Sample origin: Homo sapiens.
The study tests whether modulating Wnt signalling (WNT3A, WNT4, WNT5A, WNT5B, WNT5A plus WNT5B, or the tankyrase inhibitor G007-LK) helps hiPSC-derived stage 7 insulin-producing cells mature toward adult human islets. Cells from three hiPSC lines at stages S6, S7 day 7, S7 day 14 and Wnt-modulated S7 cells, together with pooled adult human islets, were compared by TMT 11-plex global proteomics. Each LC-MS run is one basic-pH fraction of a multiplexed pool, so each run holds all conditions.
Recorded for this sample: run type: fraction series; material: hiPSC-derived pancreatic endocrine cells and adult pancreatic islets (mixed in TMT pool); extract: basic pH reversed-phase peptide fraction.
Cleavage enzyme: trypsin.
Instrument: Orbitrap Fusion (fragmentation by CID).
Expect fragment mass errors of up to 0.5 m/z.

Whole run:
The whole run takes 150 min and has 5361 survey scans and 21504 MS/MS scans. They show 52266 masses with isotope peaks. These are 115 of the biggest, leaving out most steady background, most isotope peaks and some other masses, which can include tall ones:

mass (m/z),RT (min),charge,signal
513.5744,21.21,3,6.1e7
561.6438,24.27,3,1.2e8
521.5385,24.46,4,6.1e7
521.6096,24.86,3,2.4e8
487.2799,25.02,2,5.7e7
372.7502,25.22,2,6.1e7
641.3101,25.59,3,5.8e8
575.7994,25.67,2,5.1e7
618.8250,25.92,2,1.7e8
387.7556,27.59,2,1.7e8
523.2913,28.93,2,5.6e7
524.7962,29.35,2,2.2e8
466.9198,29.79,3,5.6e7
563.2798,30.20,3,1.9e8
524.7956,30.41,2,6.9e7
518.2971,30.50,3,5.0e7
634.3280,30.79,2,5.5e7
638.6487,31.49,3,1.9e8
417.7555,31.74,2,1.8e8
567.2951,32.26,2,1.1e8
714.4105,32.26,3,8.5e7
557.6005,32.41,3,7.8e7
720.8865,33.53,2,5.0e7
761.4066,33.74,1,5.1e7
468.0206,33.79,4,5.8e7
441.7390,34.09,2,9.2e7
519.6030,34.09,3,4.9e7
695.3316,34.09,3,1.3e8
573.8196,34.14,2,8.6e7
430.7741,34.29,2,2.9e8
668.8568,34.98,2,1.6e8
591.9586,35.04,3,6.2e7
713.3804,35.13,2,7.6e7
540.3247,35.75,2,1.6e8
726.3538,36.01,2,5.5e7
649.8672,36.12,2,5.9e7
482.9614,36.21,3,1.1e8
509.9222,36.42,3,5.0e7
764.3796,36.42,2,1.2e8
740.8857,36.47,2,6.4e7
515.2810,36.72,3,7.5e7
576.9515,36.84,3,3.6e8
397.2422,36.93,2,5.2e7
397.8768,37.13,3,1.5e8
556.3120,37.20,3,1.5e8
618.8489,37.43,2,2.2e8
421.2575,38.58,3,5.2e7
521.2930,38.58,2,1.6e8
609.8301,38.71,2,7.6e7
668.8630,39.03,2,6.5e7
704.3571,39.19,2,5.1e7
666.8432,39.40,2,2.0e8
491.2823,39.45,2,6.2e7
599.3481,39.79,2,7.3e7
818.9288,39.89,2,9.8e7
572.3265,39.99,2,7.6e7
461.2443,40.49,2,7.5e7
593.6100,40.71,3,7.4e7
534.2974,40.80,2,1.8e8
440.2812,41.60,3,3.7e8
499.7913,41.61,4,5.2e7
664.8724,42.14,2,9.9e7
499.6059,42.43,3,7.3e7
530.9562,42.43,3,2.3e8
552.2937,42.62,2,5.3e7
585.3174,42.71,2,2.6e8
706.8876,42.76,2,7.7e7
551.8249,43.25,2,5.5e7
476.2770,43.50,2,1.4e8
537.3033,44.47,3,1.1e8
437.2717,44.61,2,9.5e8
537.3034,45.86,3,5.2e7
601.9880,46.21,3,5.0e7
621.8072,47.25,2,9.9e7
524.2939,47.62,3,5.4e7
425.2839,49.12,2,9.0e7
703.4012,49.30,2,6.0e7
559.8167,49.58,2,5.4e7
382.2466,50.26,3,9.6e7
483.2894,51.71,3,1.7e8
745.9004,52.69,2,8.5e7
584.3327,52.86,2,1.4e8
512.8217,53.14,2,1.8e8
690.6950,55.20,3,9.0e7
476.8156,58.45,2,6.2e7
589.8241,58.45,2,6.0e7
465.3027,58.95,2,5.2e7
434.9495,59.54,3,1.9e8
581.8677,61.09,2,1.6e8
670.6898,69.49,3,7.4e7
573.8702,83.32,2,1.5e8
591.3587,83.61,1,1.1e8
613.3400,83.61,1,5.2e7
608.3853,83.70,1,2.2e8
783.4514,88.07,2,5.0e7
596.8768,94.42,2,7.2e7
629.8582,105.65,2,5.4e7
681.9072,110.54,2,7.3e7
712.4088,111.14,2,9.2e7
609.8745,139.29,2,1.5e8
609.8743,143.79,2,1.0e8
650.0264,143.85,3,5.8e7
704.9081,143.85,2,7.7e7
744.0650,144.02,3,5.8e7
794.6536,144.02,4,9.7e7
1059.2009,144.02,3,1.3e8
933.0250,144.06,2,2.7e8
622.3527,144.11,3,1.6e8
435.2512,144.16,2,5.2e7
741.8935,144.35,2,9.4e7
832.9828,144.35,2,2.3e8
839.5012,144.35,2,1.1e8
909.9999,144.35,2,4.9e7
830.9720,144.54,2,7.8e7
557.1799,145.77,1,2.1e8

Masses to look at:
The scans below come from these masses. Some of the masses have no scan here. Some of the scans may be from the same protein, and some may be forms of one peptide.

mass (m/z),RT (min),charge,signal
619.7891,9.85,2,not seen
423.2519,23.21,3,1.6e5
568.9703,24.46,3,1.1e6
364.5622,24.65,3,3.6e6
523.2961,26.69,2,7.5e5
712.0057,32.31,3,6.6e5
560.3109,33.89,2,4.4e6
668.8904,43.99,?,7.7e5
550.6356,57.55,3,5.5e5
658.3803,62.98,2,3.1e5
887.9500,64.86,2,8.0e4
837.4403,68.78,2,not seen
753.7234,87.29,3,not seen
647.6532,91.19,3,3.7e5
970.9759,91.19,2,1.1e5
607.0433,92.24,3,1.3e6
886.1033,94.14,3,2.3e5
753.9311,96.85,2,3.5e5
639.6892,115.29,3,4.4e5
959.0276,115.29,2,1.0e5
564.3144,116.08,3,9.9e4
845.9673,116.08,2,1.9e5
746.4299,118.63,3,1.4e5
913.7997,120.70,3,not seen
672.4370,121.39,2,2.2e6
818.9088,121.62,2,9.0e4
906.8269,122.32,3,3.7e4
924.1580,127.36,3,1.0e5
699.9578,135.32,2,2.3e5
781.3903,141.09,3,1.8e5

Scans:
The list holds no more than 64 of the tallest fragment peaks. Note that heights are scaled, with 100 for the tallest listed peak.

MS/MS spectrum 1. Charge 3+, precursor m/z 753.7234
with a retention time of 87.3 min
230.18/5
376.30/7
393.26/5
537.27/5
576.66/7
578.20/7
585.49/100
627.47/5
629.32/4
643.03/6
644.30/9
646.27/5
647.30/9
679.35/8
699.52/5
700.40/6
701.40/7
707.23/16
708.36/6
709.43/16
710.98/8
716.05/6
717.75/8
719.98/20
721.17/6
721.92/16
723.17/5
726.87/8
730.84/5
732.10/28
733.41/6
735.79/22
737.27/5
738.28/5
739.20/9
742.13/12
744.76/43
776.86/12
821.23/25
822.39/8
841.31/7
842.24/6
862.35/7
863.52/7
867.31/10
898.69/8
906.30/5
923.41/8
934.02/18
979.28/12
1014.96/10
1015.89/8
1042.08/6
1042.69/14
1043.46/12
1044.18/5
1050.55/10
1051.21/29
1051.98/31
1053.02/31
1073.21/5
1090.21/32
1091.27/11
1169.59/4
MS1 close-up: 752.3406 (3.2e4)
Annotated peaks: 393.26 [b1]; 578.20 [b3]; 585.49 [y7^2+]; 629.32 [y3-NH3]; 646.27 [y3]; 707.23 [b4]; 708.36 [b4 isotope]; 719.98 [y10^2+]; 776.86 [y11^2+]; 821.23 [b5]; 822.39 [b5 isotope]; 841.31 [y12^2+]; 898.69 [y13^2+]; 923.41 [y5]; 934.02 [y14^2+]; 1042.69 [b14^2+]; 1090.21 [b8]; 1091.27 [b8 isotope]; 1169.59 [y7]
Sequences that fit:
1. (+229.16)-YANENPGDFVNYNK(+229.16)R 0.99
Source protein: Inactive phospholipase C-like protein 2 (PLCL2, Q9UPR0)

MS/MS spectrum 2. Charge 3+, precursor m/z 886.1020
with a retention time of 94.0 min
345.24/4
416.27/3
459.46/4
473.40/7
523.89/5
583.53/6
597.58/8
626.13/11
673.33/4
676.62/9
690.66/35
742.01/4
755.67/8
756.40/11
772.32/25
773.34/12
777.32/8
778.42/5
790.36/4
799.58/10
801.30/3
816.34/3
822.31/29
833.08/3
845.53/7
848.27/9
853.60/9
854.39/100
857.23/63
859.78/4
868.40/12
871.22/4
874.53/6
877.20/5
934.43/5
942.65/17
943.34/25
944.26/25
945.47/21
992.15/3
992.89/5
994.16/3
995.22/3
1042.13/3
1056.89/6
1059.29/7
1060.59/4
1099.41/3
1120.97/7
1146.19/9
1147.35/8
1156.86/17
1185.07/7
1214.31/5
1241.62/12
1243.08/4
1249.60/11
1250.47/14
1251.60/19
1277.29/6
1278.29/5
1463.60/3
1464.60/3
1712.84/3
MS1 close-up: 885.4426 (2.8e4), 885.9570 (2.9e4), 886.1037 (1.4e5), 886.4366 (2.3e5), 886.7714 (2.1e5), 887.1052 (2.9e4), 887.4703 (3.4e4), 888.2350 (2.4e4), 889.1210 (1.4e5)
Annotated peaks: 416.27 [y3]; 473.40 [b4^2+]; 523.89 [b5^2+]; 626.13 [b7^2+]; 673.33 [y5]; 690.66 [b8^2+]; 755.67 [b9^2+]; 772.32 [y6]; 773.34 [y6 isotope]; 790.36 [b10-H2O^2+]; 799.58 [b10^2+]; 816.34 [b3]; 857.23 [b11^2+]; 943.34 [b13^2+]; 1059.29 [y9]; 1099.41 [y17^2+]; 1120.97 [b16^2+]; 1146.19 [y10]; 1156.86 [y18^2+]; 1185.07 [b17^2+]; 1241.62 [b18^2+]; 1250.47 [b7]; 1277.29 [y11]; 1278.29 [y11 isotope]; 1463.60 [y13]; 1464.60 [y13 isotope]; 1712.84 [b11]
Sequences that fit:
1. (+229.16)-DNK(+229.16)ETFGEMSDGDVQEQLR 0.99
Source protein: Matrix-remodeling-associated protein 7 (MXRA7, P84157)

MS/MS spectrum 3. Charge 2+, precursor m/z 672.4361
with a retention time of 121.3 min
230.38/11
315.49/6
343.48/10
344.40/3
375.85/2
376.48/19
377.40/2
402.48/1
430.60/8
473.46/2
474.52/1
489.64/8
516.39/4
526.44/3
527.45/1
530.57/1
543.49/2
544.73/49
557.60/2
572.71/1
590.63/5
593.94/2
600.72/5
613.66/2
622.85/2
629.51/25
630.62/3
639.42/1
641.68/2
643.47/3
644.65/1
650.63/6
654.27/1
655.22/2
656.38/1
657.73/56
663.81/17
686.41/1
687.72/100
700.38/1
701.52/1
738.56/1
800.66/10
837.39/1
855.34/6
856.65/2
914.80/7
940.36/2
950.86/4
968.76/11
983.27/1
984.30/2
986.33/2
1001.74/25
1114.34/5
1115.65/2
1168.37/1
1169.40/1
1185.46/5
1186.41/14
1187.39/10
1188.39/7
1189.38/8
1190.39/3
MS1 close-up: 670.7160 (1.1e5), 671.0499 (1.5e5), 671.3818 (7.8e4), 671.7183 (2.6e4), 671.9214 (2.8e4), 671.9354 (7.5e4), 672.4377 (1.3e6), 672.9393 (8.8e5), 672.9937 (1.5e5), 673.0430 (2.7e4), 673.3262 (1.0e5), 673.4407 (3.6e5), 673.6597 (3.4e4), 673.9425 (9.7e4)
Annotated peaks: 315.49 [a1]; 343.48 [b1]; 376.48 [y1]; 377.40 [y1 isotope]; 430.60 [b2]; 489.64 [y2]; 516.39 [a3]; 526.44 [b3-H2O]; 544.73 [b3]; 590.63 [y3]; 629.51 [a4]; 657.73 [b4]; 663.81 [precursor-H2O^2+]; 687.72 [y4]; 800.66 [y5]; 914.80 [y6]; 950.86 [b7-H2O]; 968.76 [b7]; 1001.74 [y7]
Sequences that fit:
1. (+229.16)-LSNIPTIK(+229.16) 0.99
Source protein: Glutathione S-transferase A4 (GSTA4, O15217)

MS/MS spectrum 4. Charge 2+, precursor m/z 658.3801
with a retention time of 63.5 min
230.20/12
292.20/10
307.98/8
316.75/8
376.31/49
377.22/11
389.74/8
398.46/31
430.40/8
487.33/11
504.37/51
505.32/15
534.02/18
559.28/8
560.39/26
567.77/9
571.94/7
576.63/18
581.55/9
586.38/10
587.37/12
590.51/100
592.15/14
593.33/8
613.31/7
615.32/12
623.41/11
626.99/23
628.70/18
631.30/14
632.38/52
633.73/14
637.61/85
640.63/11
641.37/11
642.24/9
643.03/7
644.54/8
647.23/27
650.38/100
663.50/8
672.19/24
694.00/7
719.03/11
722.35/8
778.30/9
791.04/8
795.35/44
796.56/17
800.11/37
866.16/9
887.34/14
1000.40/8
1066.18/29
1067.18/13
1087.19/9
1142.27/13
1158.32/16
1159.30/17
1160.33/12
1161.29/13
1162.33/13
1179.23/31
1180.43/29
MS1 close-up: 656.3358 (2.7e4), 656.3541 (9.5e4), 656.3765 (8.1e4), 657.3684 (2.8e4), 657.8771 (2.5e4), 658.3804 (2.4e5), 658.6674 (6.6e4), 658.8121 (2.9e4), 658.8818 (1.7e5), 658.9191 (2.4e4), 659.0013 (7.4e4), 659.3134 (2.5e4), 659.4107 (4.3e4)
Annotated peaks: none made
Sequences that fit: no reliable match

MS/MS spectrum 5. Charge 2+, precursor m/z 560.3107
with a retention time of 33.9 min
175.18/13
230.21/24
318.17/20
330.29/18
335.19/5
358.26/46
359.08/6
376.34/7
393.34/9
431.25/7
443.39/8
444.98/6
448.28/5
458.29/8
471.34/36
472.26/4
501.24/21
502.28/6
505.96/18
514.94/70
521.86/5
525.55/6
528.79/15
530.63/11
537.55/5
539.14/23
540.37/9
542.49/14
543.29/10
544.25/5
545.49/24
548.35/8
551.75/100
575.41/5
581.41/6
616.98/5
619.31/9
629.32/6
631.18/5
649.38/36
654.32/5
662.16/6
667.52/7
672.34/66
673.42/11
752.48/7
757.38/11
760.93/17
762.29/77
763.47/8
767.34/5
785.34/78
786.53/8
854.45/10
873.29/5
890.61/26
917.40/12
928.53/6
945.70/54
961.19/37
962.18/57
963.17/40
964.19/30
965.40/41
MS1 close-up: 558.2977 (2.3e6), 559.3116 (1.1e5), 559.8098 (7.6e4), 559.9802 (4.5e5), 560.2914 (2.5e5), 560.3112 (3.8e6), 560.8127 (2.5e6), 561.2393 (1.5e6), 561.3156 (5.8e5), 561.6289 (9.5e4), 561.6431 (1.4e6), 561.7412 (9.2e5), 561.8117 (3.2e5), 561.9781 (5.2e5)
Annotated peaks: 175.18 [y1]; 318.17 [y2-NH3]; 330.29 [a1]; 335.19 [y2]; 358.26 [b1]; 359.08 [b1 isotope]; 431.25 [y3-NH3]; 443.39 [a2]; 448.28 [y3]; 471.34 [b2]; 472.26 [b2 isotope]; 551.75 [precursor-H2O^2+]; 631.18 [y5-H2O]; 649.38 [y5]; 654.32 [b4-H2O]; 672.34 [b4]; 673.42 [b4 isotope]; 762.29 [y6]; 763.47 [y6 isotope]; 767.34 [b5-H2O]; 785.34 [b5]; 786.53 [b5 isotope]; 928.53 [b6-NH3]; 945.70 [b6]
Sequences that fit:
1. (+229.16)-QLSNLC(+57.02)R 0.95
Source protein: Metaxin-3 (MTX3, Q5HYI7)

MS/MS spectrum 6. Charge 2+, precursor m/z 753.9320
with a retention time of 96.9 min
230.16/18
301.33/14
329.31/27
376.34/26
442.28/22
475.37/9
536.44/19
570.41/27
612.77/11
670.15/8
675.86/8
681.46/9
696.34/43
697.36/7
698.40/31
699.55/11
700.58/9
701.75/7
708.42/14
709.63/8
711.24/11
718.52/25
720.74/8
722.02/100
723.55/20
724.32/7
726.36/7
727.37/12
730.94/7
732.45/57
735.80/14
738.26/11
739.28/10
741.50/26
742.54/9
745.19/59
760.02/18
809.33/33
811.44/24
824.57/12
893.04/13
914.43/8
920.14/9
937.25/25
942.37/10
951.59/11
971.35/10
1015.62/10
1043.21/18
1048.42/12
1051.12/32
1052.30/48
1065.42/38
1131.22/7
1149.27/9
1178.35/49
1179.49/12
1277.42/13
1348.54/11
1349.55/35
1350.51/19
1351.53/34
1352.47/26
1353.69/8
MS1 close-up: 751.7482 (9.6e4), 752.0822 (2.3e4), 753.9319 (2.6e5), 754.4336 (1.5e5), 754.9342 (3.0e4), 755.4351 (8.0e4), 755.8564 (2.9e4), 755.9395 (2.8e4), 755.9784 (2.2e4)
Annotated peaks: 301.33 [a1]; 329.31 [b1]; 376.34 [y1]; 442.28 [b2]; 536.44 [y2]; 570.41 [b3]; 681.46 [b4-NH3]; 696.34 [y3]; 697.36 [y3 isotope]; 698.40 [b4]; 699.55 [b4 isotope]; 745.19 [precursor-H2O^2+]; 809.33 [y4]; 811.44 [b5]; 937.25 [y5]; 971.35 [b6]; 1048.42 [y6-NH3]; 1065.42 [y6]; 1178.35 [y7]; 1179.49 [y7 isotope]
Sequences that fit:
1. (+229.16)-VLQQLC(+57.02)C(+57.02)K(+229.16) 0.99
Source protein: Isoform PC6A of Proprotein convertase subtilisin/kexin type 5 (PCSK5, Q92824-2)

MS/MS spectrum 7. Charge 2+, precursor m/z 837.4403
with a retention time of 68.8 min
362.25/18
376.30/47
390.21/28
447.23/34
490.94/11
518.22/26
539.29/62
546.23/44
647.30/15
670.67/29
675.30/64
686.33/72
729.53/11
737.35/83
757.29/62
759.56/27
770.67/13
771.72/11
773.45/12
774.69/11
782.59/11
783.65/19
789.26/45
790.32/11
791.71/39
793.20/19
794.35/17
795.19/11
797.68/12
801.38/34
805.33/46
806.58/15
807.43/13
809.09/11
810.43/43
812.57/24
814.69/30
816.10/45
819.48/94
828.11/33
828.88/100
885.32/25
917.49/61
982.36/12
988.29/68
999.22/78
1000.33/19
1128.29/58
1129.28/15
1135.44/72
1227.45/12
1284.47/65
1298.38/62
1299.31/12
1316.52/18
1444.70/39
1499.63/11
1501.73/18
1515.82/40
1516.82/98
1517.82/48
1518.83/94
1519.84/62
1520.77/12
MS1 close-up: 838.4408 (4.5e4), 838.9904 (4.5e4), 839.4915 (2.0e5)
Annotated peaks: 362.25 [a1]; 376.30 [y1]; 390.21 [b1]; 447.23 [b2]; 518.22 [a3]; 539.29 [y2]; 546.23 [b3]; 647.30 [a4]; 675.30 [b4]; 686.33 [y3]; 757.29 [y4]; 789.26 [b5]; 790.32 [b5 isotope]; 828.11 [precursor-H2O^2+]; 885.32 [y5]; 917.49 [b6]; 982.36 [y6-NH3]; 988.29 [b7]; 999.22 [y6]; 1000.33 [y6 isotope]; 1128.29 [y7]; 1129.28 [y7 isotope]; 1135.44 [b8]; 1227.45 [y8]; 1284.47 [y9]; 1298.38 [b9]; 1299.31 [b9 isotope]
Sequences that fit:
1. (+229.16)-C(+57.02)GVENQAFYK(+229.16) 0.99
Source protein: FERM domain-containing protein 3 (FRMD3, A2A2Y4)

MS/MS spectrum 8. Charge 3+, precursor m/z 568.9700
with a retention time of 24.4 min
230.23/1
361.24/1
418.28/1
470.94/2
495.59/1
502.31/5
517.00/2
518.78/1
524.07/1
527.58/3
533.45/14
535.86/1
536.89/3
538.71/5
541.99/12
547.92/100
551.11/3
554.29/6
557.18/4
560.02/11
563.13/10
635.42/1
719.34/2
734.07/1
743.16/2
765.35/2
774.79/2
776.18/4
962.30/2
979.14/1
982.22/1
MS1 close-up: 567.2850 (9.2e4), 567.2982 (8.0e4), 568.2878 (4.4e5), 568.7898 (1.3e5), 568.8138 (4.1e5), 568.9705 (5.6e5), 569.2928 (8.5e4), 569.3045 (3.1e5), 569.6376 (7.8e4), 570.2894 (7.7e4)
Annotated peaks: none made
Sequences that fit: unidentified

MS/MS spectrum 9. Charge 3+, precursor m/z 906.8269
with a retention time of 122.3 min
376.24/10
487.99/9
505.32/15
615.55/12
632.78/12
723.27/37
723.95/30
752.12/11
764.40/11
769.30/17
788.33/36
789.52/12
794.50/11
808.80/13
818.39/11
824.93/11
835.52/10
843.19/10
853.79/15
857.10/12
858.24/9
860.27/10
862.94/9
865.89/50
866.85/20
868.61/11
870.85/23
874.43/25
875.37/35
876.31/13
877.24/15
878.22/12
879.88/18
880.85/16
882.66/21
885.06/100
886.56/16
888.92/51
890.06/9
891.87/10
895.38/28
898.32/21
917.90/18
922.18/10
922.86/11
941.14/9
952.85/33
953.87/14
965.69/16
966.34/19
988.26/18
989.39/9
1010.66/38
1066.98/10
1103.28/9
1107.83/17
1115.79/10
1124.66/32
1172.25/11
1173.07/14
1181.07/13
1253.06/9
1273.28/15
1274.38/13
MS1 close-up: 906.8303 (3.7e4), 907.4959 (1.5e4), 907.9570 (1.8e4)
Annotated peaks: 376.24 [y1]; 487.99 [b4^2+ or b2]; 505.32 [y2]; 615.55 [b7^2+]; 723.27 [b9^2+]; 752.12 [b10^2+]; 788.33 [y5]; 789.52 [y5 isotope]; 865.89 [b12^2+]; 875.37 [y6]; 876.31 [y6 isotope]; 966.34 [b14^2+]
Sequences that fit:
1. (+229.16)-EEEK(+229.16)GVVTN(+0.98)GLDLSPADEK(+229.16) 0.80
2. another sequence or form 0.20
Source protein: Neurofilament medium polypeptide (NEFM, P07197), if the peptide is right

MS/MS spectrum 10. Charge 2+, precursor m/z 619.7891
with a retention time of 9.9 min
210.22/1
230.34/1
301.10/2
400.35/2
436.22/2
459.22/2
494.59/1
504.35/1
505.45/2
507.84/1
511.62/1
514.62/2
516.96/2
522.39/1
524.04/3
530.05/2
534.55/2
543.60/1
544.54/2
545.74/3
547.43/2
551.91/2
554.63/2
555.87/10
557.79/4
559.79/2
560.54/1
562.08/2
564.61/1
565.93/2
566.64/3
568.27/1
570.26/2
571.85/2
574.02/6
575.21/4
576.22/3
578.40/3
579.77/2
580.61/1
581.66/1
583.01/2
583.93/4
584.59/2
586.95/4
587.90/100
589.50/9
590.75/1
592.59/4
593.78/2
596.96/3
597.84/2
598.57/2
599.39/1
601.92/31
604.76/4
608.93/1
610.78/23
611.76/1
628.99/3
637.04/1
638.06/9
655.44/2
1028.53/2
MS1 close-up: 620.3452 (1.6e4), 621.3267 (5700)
Annotated peaks: none made
Sequences that fit: none found

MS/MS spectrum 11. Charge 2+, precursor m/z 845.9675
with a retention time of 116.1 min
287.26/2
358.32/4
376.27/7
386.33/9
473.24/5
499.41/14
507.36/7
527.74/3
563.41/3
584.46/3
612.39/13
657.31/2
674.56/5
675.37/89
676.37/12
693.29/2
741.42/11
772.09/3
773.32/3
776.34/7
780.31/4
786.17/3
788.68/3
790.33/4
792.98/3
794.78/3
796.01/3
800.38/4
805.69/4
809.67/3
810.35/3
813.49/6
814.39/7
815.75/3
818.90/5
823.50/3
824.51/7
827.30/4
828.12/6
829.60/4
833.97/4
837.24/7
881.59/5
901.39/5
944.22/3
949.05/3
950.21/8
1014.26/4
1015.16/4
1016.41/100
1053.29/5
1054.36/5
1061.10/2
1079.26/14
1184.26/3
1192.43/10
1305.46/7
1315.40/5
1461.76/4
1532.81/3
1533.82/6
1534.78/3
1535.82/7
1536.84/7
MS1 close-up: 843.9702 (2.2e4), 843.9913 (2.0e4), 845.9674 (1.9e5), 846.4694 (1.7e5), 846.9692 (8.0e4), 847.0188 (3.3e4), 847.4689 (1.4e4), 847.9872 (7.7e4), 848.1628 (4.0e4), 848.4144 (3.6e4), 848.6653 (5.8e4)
Annotated peaks: 287.26 [b1]; 376.27 [y1]; 386.33 [b2]; 499.41 [b3]; 507.36 [y2]; 584.46 [a4]; 612.39 [b4]; 657.31 [y4-H2O]; 675.37 [y4]; 676.37 [y4 isotope]; 741.42 [b5]; 790.33 [y5]; 901.39 [b6]; 950.21 [y6]; 1016.41 [b7]; 1079.26 [y7]; 1192.43 [y8]
Sequences that fit:
1. (+229.16)-GVLIEC(+57.02)DPAMK(+229.16) 0.99
Source protein: General transcription factor IIH subunit 5 (GTF2H5, Q6ZYL4)

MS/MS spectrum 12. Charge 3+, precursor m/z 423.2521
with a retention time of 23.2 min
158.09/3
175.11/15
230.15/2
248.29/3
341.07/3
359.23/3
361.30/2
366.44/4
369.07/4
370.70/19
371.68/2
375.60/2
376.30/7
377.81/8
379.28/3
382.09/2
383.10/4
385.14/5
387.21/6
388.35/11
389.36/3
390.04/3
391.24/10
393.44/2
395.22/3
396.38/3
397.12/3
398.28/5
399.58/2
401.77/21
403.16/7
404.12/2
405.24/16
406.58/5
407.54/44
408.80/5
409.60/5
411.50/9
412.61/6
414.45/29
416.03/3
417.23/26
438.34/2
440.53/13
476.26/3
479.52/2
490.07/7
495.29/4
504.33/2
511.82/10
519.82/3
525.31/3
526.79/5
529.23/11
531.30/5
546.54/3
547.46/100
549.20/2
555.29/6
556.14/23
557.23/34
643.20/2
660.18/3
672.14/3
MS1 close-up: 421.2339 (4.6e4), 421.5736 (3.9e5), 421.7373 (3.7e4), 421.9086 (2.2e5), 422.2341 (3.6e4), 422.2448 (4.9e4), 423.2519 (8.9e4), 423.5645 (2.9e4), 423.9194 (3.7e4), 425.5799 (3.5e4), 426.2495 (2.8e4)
Annotated peaks: none made
Sequences that fit: unidentified

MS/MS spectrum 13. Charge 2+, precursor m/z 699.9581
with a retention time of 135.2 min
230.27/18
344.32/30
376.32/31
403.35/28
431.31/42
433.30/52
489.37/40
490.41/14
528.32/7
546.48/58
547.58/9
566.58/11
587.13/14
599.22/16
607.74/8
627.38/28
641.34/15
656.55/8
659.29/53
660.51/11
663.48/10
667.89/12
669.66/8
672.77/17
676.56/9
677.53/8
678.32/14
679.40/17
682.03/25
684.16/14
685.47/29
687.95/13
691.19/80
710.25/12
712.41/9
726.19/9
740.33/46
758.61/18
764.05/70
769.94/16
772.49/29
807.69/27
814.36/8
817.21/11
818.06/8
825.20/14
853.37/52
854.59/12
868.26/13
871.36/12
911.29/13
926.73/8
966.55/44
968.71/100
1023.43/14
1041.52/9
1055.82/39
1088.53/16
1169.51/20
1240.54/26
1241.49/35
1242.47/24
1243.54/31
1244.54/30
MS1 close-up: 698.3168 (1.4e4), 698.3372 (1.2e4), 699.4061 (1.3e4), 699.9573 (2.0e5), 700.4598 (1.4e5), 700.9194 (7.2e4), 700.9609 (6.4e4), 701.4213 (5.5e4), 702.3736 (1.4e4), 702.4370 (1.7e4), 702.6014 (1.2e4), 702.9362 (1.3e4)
Annotated peaks: 344.32 [b1]; 376.32 [y1]; 403.35 [a2]; 431.31 [b2]; 433.30 [y2]; 546.48 [y3]; 547.58 [y3 isotope]; 627.38 [b4]; 659.29 [y4]; 691.19 [precursor-H2O^2+]; 740.33 [b5]; 772.49 [y5]; 853.37 [b6]; 966.55 [b7]; 968.71 [y7]; 1055.82 [y8]
Sequences that fit:
1. (+229.16)-NSPVLLLGK(+229.16) 0.99
Source protein: Cysteine protease ATG4C (ATG4C, Q96DT6)

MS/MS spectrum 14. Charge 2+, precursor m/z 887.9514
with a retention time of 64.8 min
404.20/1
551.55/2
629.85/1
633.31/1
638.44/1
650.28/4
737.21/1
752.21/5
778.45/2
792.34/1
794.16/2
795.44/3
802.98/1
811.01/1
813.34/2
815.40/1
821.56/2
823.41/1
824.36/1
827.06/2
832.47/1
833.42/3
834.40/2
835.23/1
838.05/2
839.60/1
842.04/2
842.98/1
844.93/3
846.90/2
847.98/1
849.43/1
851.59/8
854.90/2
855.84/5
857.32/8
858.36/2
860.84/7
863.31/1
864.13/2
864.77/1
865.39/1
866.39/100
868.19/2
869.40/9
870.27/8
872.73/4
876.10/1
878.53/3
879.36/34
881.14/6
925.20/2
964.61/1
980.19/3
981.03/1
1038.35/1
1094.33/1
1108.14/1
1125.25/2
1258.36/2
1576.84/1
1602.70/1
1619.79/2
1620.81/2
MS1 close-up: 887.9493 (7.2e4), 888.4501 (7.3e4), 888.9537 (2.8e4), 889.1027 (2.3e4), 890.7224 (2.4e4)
Annotated peaks: 650.28 [y6]; 794.16 [y8]; 795.44 [b5]; 866.39 [a6]; 881.14 [y9]; 980.19 [y10]; 981.03 [y10 isotope]
Sequences that fit:
1. (+229.16)-SSFSR(+0.98)VSGSPSSGFR 0.75
2. another sequence or form 0.25
Source protein: Neurofilament medium polypeptide (NEFM, P07197), if the peptide is right

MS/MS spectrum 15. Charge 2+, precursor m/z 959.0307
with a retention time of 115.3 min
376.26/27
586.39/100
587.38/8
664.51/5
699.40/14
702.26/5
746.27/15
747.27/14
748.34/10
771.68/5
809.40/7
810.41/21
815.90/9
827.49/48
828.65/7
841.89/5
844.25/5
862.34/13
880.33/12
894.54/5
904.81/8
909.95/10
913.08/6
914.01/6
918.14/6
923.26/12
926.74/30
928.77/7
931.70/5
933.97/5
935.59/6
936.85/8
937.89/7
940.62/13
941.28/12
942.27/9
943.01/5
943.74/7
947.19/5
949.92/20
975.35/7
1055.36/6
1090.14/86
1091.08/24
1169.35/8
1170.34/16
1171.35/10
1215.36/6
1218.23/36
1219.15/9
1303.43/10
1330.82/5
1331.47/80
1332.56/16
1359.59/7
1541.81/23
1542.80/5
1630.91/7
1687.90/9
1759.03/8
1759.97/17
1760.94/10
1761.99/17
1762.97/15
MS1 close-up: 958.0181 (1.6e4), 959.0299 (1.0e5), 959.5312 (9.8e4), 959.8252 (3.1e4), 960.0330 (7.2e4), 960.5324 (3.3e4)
Annotated peaks: 376.26 [y1]; 586.39 [y3]; 587.38 [y3 isotope]; 699.40 [y4]; 702.26 [b6]; 809.40 [y5-H2O]; 810.41 [y5-NH3]; 815.90 [y13^2+]; 827.49 [y5]; 828.65 [y5 isotope]; 844.25 [b7-H2O]; 862.34 [b7]; 949.92 [precursor-H2O^2+]; 975.35 [b8]; 1331.47 [b11]; 1332.56 [b11 isotope]; 1359.59 [y10]; 1541.81 [b13]; 1542.80 [b13 isotope]; 1630.91 [y13]
Sequences that fit:
1. (+229.16)-GPSSGSC(+57.02)IDQLPIK(+229.16) 0.99
Source protein: Synaptotagmin-11 (SYT11, Q9BT88)

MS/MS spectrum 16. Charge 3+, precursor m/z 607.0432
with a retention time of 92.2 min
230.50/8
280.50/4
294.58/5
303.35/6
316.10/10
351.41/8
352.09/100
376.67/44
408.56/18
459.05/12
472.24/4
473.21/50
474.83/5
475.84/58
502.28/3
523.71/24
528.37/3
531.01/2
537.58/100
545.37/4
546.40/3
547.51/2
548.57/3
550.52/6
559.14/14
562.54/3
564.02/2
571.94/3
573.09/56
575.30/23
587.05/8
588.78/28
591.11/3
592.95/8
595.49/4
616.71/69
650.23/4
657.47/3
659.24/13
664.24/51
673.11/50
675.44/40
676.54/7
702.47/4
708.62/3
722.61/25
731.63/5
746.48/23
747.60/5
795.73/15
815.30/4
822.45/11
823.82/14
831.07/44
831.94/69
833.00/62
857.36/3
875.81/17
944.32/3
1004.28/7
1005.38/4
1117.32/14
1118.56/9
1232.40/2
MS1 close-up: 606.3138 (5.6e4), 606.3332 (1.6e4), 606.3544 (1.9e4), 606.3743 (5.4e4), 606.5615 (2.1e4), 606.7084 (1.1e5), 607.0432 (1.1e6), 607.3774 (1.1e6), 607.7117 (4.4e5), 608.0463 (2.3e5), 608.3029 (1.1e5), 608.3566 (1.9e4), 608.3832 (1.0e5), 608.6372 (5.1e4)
Annotated peaks: 294.58 [b1^2+]; 352.09 [b2^2+]; 376.67 [y1]; 408.56 [b3^2+]; 473.21 [b4^2+]; 475.84 [y2]; 537.58 [b5^2+]; 573.09 [b6^2+]; 588.78 [y3]; 616.71 [b7^2+]; 664.24 [b8-H2O^2+]; 673.11 [b8^2+]; 675.44 [y4]; 676.54 [y4 isotope]; 722.61 [b9^2+]; 875.81 [y6]
Sequences that fit:
1. (+229.16)-K(+229.16)DIEEASLVK(+229.16) 0.99
Source protein: Neurofilament medium polypeptide (NEFM, P07197)

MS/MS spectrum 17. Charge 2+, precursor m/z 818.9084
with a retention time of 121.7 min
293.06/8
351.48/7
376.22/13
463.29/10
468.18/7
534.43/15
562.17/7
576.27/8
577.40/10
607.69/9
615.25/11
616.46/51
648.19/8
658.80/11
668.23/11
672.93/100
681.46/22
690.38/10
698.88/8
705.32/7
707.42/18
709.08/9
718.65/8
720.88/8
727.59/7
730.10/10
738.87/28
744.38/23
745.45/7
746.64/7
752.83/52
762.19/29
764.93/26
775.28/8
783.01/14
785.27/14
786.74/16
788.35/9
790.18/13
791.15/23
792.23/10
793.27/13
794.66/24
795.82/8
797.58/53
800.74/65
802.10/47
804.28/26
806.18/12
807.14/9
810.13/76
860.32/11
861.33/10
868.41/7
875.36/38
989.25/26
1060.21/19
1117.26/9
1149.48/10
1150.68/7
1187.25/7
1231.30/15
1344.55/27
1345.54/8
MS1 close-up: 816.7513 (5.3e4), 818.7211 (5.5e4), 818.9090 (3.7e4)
Annotated peaks: 293.06 [y2]; 468.18 [b2]; 615.25 [b3]; 616.46 [b9^2+]; 648.19 [y6]; 672.93 [b10^2+]; 752.83 [b11^2+]; 762.19 [y7 or b4]; 810.13 [precursor-H2O^2+]; 875.36 [b5 or y8]; 989.25 [b6]; 1060.21 [b7]; 1117.26 [b8]; 1231.30 [b9]; 1344.55 [b10]; 1345.54 [b10 isotope]
Sequences that fit:
1. (+229.16)-THFFLNAGNLC(+57.02)N 0.99
Source protein: Sorting and assembly machinery component 50 homolog (SAMM50, Q9Y512)

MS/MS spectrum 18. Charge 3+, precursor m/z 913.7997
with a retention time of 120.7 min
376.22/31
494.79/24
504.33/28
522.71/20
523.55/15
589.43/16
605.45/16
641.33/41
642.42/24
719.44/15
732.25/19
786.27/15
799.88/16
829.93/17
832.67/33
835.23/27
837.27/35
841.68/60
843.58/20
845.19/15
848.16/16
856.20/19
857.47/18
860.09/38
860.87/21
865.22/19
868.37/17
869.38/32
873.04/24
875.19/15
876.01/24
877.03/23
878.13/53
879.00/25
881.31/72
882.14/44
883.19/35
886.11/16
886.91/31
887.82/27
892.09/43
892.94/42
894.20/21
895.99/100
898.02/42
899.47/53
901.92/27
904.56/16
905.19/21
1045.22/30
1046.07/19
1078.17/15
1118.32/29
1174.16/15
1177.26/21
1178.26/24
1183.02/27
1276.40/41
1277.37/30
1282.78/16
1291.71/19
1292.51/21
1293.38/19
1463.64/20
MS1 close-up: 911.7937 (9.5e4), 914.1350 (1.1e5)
Annotated peaks: 376.22 [y1]; 494.79 [y6^2+]; 504.33 [y2]; 641.33 [y3]; 719.44 [b5]; 732.25 [y10^2+ or y17^3+]; 841.68 [y5]; 848.16 [b13^2+]; 1183.02 [b19^2+]; 1463.64 [y10]
Sequences that fit:
1. (+229.16)-TLTSSQAC(+57.02)VVC(+57.02)EEGFSLHQK(+229.16) 0.99
Source protein: Furin (FURIN, P09958)

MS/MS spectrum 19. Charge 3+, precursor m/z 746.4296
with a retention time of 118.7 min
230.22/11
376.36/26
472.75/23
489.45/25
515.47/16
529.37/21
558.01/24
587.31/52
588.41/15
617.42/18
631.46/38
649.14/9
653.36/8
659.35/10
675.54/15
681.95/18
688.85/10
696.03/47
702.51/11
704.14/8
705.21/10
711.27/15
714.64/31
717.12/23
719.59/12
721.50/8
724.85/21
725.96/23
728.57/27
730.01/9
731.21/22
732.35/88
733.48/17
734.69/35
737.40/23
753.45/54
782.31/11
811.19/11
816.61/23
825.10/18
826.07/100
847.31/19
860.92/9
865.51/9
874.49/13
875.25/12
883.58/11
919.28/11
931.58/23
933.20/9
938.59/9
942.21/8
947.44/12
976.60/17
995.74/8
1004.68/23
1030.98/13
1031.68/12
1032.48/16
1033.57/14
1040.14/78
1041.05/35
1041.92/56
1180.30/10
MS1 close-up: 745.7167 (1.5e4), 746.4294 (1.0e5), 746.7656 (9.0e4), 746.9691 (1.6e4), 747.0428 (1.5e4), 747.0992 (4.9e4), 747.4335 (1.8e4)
Annotated peaks: 376.36 [y1]; 489.45 [y2]; 529.37 [b5^2+]; 558.01 [b6^2+]; 587.31 [b3]; 631.46 [b7^2+]; 675.54 [y4]; 696.03 [b8^2+]; 732.35 [y5]; 733.48 [y5 isotope]; 753.45 [b9^2+]; 782.31 [b10^2+]; 816.61 [b11-H2O^2+]; 883.58 [y12^2+]; 931.58 [b13^2+]; 976.60 [y7]
Sequences that fit:
1. (+229.16)-NQDK(+229.16)LGFEDGSVLK(+229.16) 0.99
Source protein: Ubiquitin carboxyl-terminal hydrolase isozyme L1 (UCHL1, P09936)

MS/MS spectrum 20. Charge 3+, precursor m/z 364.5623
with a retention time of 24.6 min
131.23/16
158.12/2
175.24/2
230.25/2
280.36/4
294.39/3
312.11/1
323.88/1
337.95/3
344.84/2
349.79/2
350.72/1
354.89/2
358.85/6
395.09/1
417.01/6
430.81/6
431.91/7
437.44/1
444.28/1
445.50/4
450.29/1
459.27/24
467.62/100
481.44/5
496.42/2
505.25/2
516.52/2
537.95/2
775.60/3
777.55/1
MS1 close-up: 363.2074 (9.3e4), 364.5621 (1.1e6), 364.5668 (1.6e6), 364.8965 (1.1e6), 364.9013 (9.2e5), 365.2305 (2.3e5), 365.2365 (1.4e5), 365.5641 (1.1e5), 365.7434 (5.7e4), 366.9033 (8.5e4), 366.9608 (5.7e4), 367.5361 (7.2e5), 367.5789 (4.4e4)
Annotated peaks: none made
Sequences that fit: no peptide assigned

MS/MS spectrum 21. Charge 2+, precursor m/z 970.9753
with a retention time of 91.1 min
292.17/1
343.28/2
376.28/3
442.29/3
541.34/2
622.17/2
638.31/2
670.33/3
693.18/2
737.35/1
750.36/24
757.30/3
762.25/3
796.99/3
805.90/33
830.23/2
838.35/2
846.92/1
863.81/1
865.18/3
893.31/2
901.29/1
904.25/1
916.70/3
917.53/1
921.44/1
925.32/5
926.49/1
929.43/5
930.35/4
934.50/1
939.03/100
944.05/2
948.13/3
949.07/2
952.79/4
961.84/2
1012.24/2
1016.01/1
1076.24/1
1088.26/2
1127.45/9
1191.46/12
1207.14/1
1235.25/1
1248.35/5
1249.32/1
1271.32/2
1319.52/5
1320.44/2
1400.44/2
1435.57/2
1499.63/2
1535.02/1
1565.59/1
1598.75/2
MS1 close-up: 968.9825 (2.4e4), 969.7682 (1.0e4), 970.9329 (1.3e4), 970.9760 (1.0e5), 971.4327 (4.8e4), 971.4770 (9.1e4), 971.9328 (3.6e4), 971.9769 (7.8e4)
Annotated peaks: 442.29 [b2]; 541.34 [b3]; 670.33 [b4]; 750.36 [y6]; 865.18 [y7]; 929.43 [b6]; 1191.46 [b8]; 1271.32 [y10]; 1598.75 [y13]
Sequences that fit:
1. (+229.16)-LVVEC(+57.02)VM(+15.99)N(+0.98)NVTC(+57.02)TR 0.98
Source protein: Fatty acid-binding protein 5 (FABP5, Q01469)

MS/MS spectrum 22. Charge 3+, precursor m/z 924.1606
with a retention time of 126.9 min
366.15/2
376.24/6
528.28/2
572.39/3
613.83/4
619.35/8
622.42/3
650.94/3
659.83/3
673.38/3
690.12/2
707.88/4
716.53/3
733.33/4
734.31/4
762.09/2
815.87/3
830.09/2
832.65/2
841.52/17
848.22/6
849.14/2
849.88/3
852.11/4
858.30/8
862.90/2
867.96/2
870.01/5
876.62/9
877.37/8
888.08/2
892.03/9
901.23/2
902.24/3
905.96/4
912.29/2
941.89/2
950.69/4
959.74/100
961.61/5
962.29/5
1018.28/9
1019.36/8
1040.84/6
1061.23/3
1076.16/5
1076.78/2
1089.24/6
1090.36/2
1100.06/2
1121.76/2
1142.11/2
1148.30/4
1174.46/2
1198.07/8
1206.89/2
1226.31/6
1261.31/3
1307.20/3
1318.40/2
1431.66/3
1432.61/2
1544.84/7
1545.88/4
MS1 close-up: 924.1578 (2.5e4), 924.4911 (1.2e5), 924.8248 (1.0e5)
Annotated peaks: 376.24 [y1]; 619.35 [y3]; 659.83 [b11^2+]; 734.31 [y4]; 841.52 [b14^2+]; 848.22 [y5]; 849.14 [y5 isotope]; 876.62 [b15^2+]; 902.24 [y6-NH3]; 1018.28 [y7]; 1089.24 [y8]; 1090.36 [y8 isotope]; 1148.30 [b9]; 1206.89 [y21^2+]; 1226.31 [y9]; 1261.31 [b10]; 1318.40 [b11]; 1431.66 [b12]; 1432.61 [b12 isotope]; 1544.84 [b13]; 1545.88 [b13 isotope]
Sequences that fit:
1. (+229.16)-QTIGNSC(+57.02)GTIGLIHAVANN(+0.98)QDK(+229.16) 0.55
2. (+229.16)-QTIGNSC(+57.02)GTIGLIHAVAN(+0.98)NQDK(+229.16) 0.40
The doubt is over which residue is modified.
Source protein: Ubiquitin carboxyl-terminal hydrolase isozyme L1 (UCHL1, P09936)

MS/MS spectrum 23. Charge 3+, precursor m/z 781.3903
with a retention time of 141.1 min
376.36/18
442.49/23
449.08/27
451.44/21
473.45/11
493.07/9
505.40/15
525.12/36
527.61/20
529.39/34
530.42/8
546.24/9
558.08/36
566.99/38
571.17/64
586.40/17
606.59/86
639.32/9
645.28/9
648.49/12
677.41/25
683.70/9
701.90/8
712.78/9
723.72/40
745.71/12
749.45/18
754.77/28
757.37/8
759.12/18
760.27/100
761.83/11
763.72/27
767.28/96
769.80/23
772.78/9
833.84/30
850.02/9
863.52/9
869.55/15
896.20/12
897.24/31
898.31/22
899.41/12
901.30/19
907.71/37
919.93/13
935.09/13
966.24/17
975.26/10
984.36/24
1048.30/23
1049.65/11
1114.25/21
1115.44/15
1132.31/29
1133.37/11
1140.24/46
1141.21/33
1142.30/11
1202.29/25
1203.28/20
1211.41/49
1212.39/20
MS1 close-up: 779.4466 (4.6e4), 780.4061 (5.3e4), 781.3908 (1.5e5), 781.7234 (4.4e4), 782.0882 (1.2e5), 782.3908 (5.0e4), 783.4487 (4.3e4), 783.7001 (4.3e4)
Annotated peaks: 529.39 [b3]; 530.42 [b3 isotope]; 546.24 [y4]; 571.17 [y9^2+]; 586.40 [y15^3+ or b4]; 606.59 [y10^2+]; 645.28 [y5]; 723.72 [b12^2+ or y12^2+]; 759.12 [y6]; 896.20 [y7]; 897.24 [b7]; 898.31 [b7 isotope]; 907.71 [y16^2+]; 966.24 [b8-H2O]; 984.36 [b8]; 1140.24 [y9]; 1141.21 [y9 isotope]; 1202.29 [b10]; 1203.28 [b10 isotope]; 1211.41 [y10]; 1212.39 [y10 isotope]
Sequences that fit:
1. (+229.16)-AIDGPVDSFAPFHNVNC(+57.02)PR 0.99
Source protein: Cleavage and polyadenylation specificity factor subunit 1 (CPSF1, Q10570)

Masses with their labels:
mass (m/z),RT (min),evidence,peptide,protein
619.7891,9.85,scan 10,unlabelled,-
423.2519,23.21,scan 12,unlabelled,-
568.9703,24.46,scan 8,unlabelled,-
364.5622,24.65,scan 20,unlabelled,-
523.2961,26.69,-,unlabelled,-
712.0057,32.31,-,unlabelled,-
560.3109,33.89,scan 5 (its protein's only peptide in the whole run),(+229.16)-QLSNLC(+57.02)R,MTX3 (rests on one peptide)
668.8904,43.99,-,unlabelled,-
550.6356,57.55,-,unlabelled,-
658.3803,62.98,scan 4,unlabelled,-
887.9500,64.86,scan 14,(+229.16)-SSFSR(+0.98)VSGSPSSGFR (uncertain),"NEFM, if the peptide is right"
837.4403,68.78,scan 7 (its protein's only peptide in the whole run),(+229.16)-C(+57.02)GVENQAFYK(+229.16),FRMD3 (rests on one peptide)
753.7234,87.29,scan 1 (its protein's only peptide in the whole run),(+229.16)-YANENPGDFVNYNK(+229.16)R,PLCL2 (rests on one peptide)
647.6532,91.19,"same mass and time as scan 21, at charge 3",(+229.16)-LVVEC(+57.02)VM(+15.99)N(+0.98)NVTC(+57.02)TR,FABP5
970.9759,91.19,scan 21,(+229.16)-LVVEC(+57.02)VM(+15.99)N(+0.98)NVTC(+57.02)TR,FABP5
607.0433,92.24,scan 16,(+229.16)-K(+229.16)DIEEASLVK(+229.16),NEFM
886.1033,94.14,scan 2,(+229.16)-DNK(+229.16)ETFGEMSDGDVQEQLR,MXRA7
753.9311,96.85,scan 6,(+229.16)-VLQQLC(+57.02)C(+57.02)K(+229.16),PCSK5
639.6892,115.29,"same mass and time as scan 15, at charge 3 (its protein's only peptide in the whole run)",(+229.16)-GPSSGSC(+57.02)IDQLPIK(+229.16),SYT11 (rests on one peptide)
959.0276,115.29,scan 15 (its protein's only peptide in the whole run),(+229.16)-GPSSGSC(+57.02)IDQLPIK(+229.16),SYT11 (rests on one peptide)
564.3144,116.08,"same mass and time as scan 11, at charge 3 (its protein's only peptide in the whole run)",(+229.16)-GVLIEC(+57.02)DPAMK(+229.16),GTF2H5 (rests on one peptide)
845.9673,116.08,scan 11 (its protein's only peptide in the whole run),(+229.16)-GVLIEC(+57.02)DPAMK(+229.16),GTF2H5 (rests on one peptide)
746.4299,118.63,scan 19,(+229.16)-NQDK(+229.16)LGFEDGSVLK(+229.16),UCHL1
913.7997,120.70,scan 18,(+229.16)-TLTSSQAC(+57.02)VVC(+57.02)EEGFSLHQK(+229.16),FURIN
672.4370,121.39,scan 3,(+229.16)-LSNIPTIK(+229.16),GSTA4
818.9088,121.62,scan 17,(+229.16)-THFFLNAGNLC(+57.02)N,SAMM50
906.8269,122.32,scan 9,(+229.16)-EEEK(+229.16)GVVTN(+0.98)GLDLSPADEK(+229.16) (uncertain),"NEFM, if the peptide is right"
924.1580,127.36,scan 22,(+229.16)-QTIGNSC(+57.02)GTIGLIHAVANN(+0.98)QDK(+229.16) (site uncertain),UCHL1
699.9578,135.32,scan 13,(+229.16)-NSPVLLLGK(+229.16),ATG4C
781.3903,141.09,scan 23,(+229.16)-AIDGPVDSFAPFHNVNC(+57.02)PR,CPSF1

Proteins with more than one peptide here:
- Scans 19 and 22: 2 peptides of Ubiquitin carboxyl-terminal hydrolase isozyme L1 (UCHL1, P09936). These scans cover residues 84-115 of its 223 residues.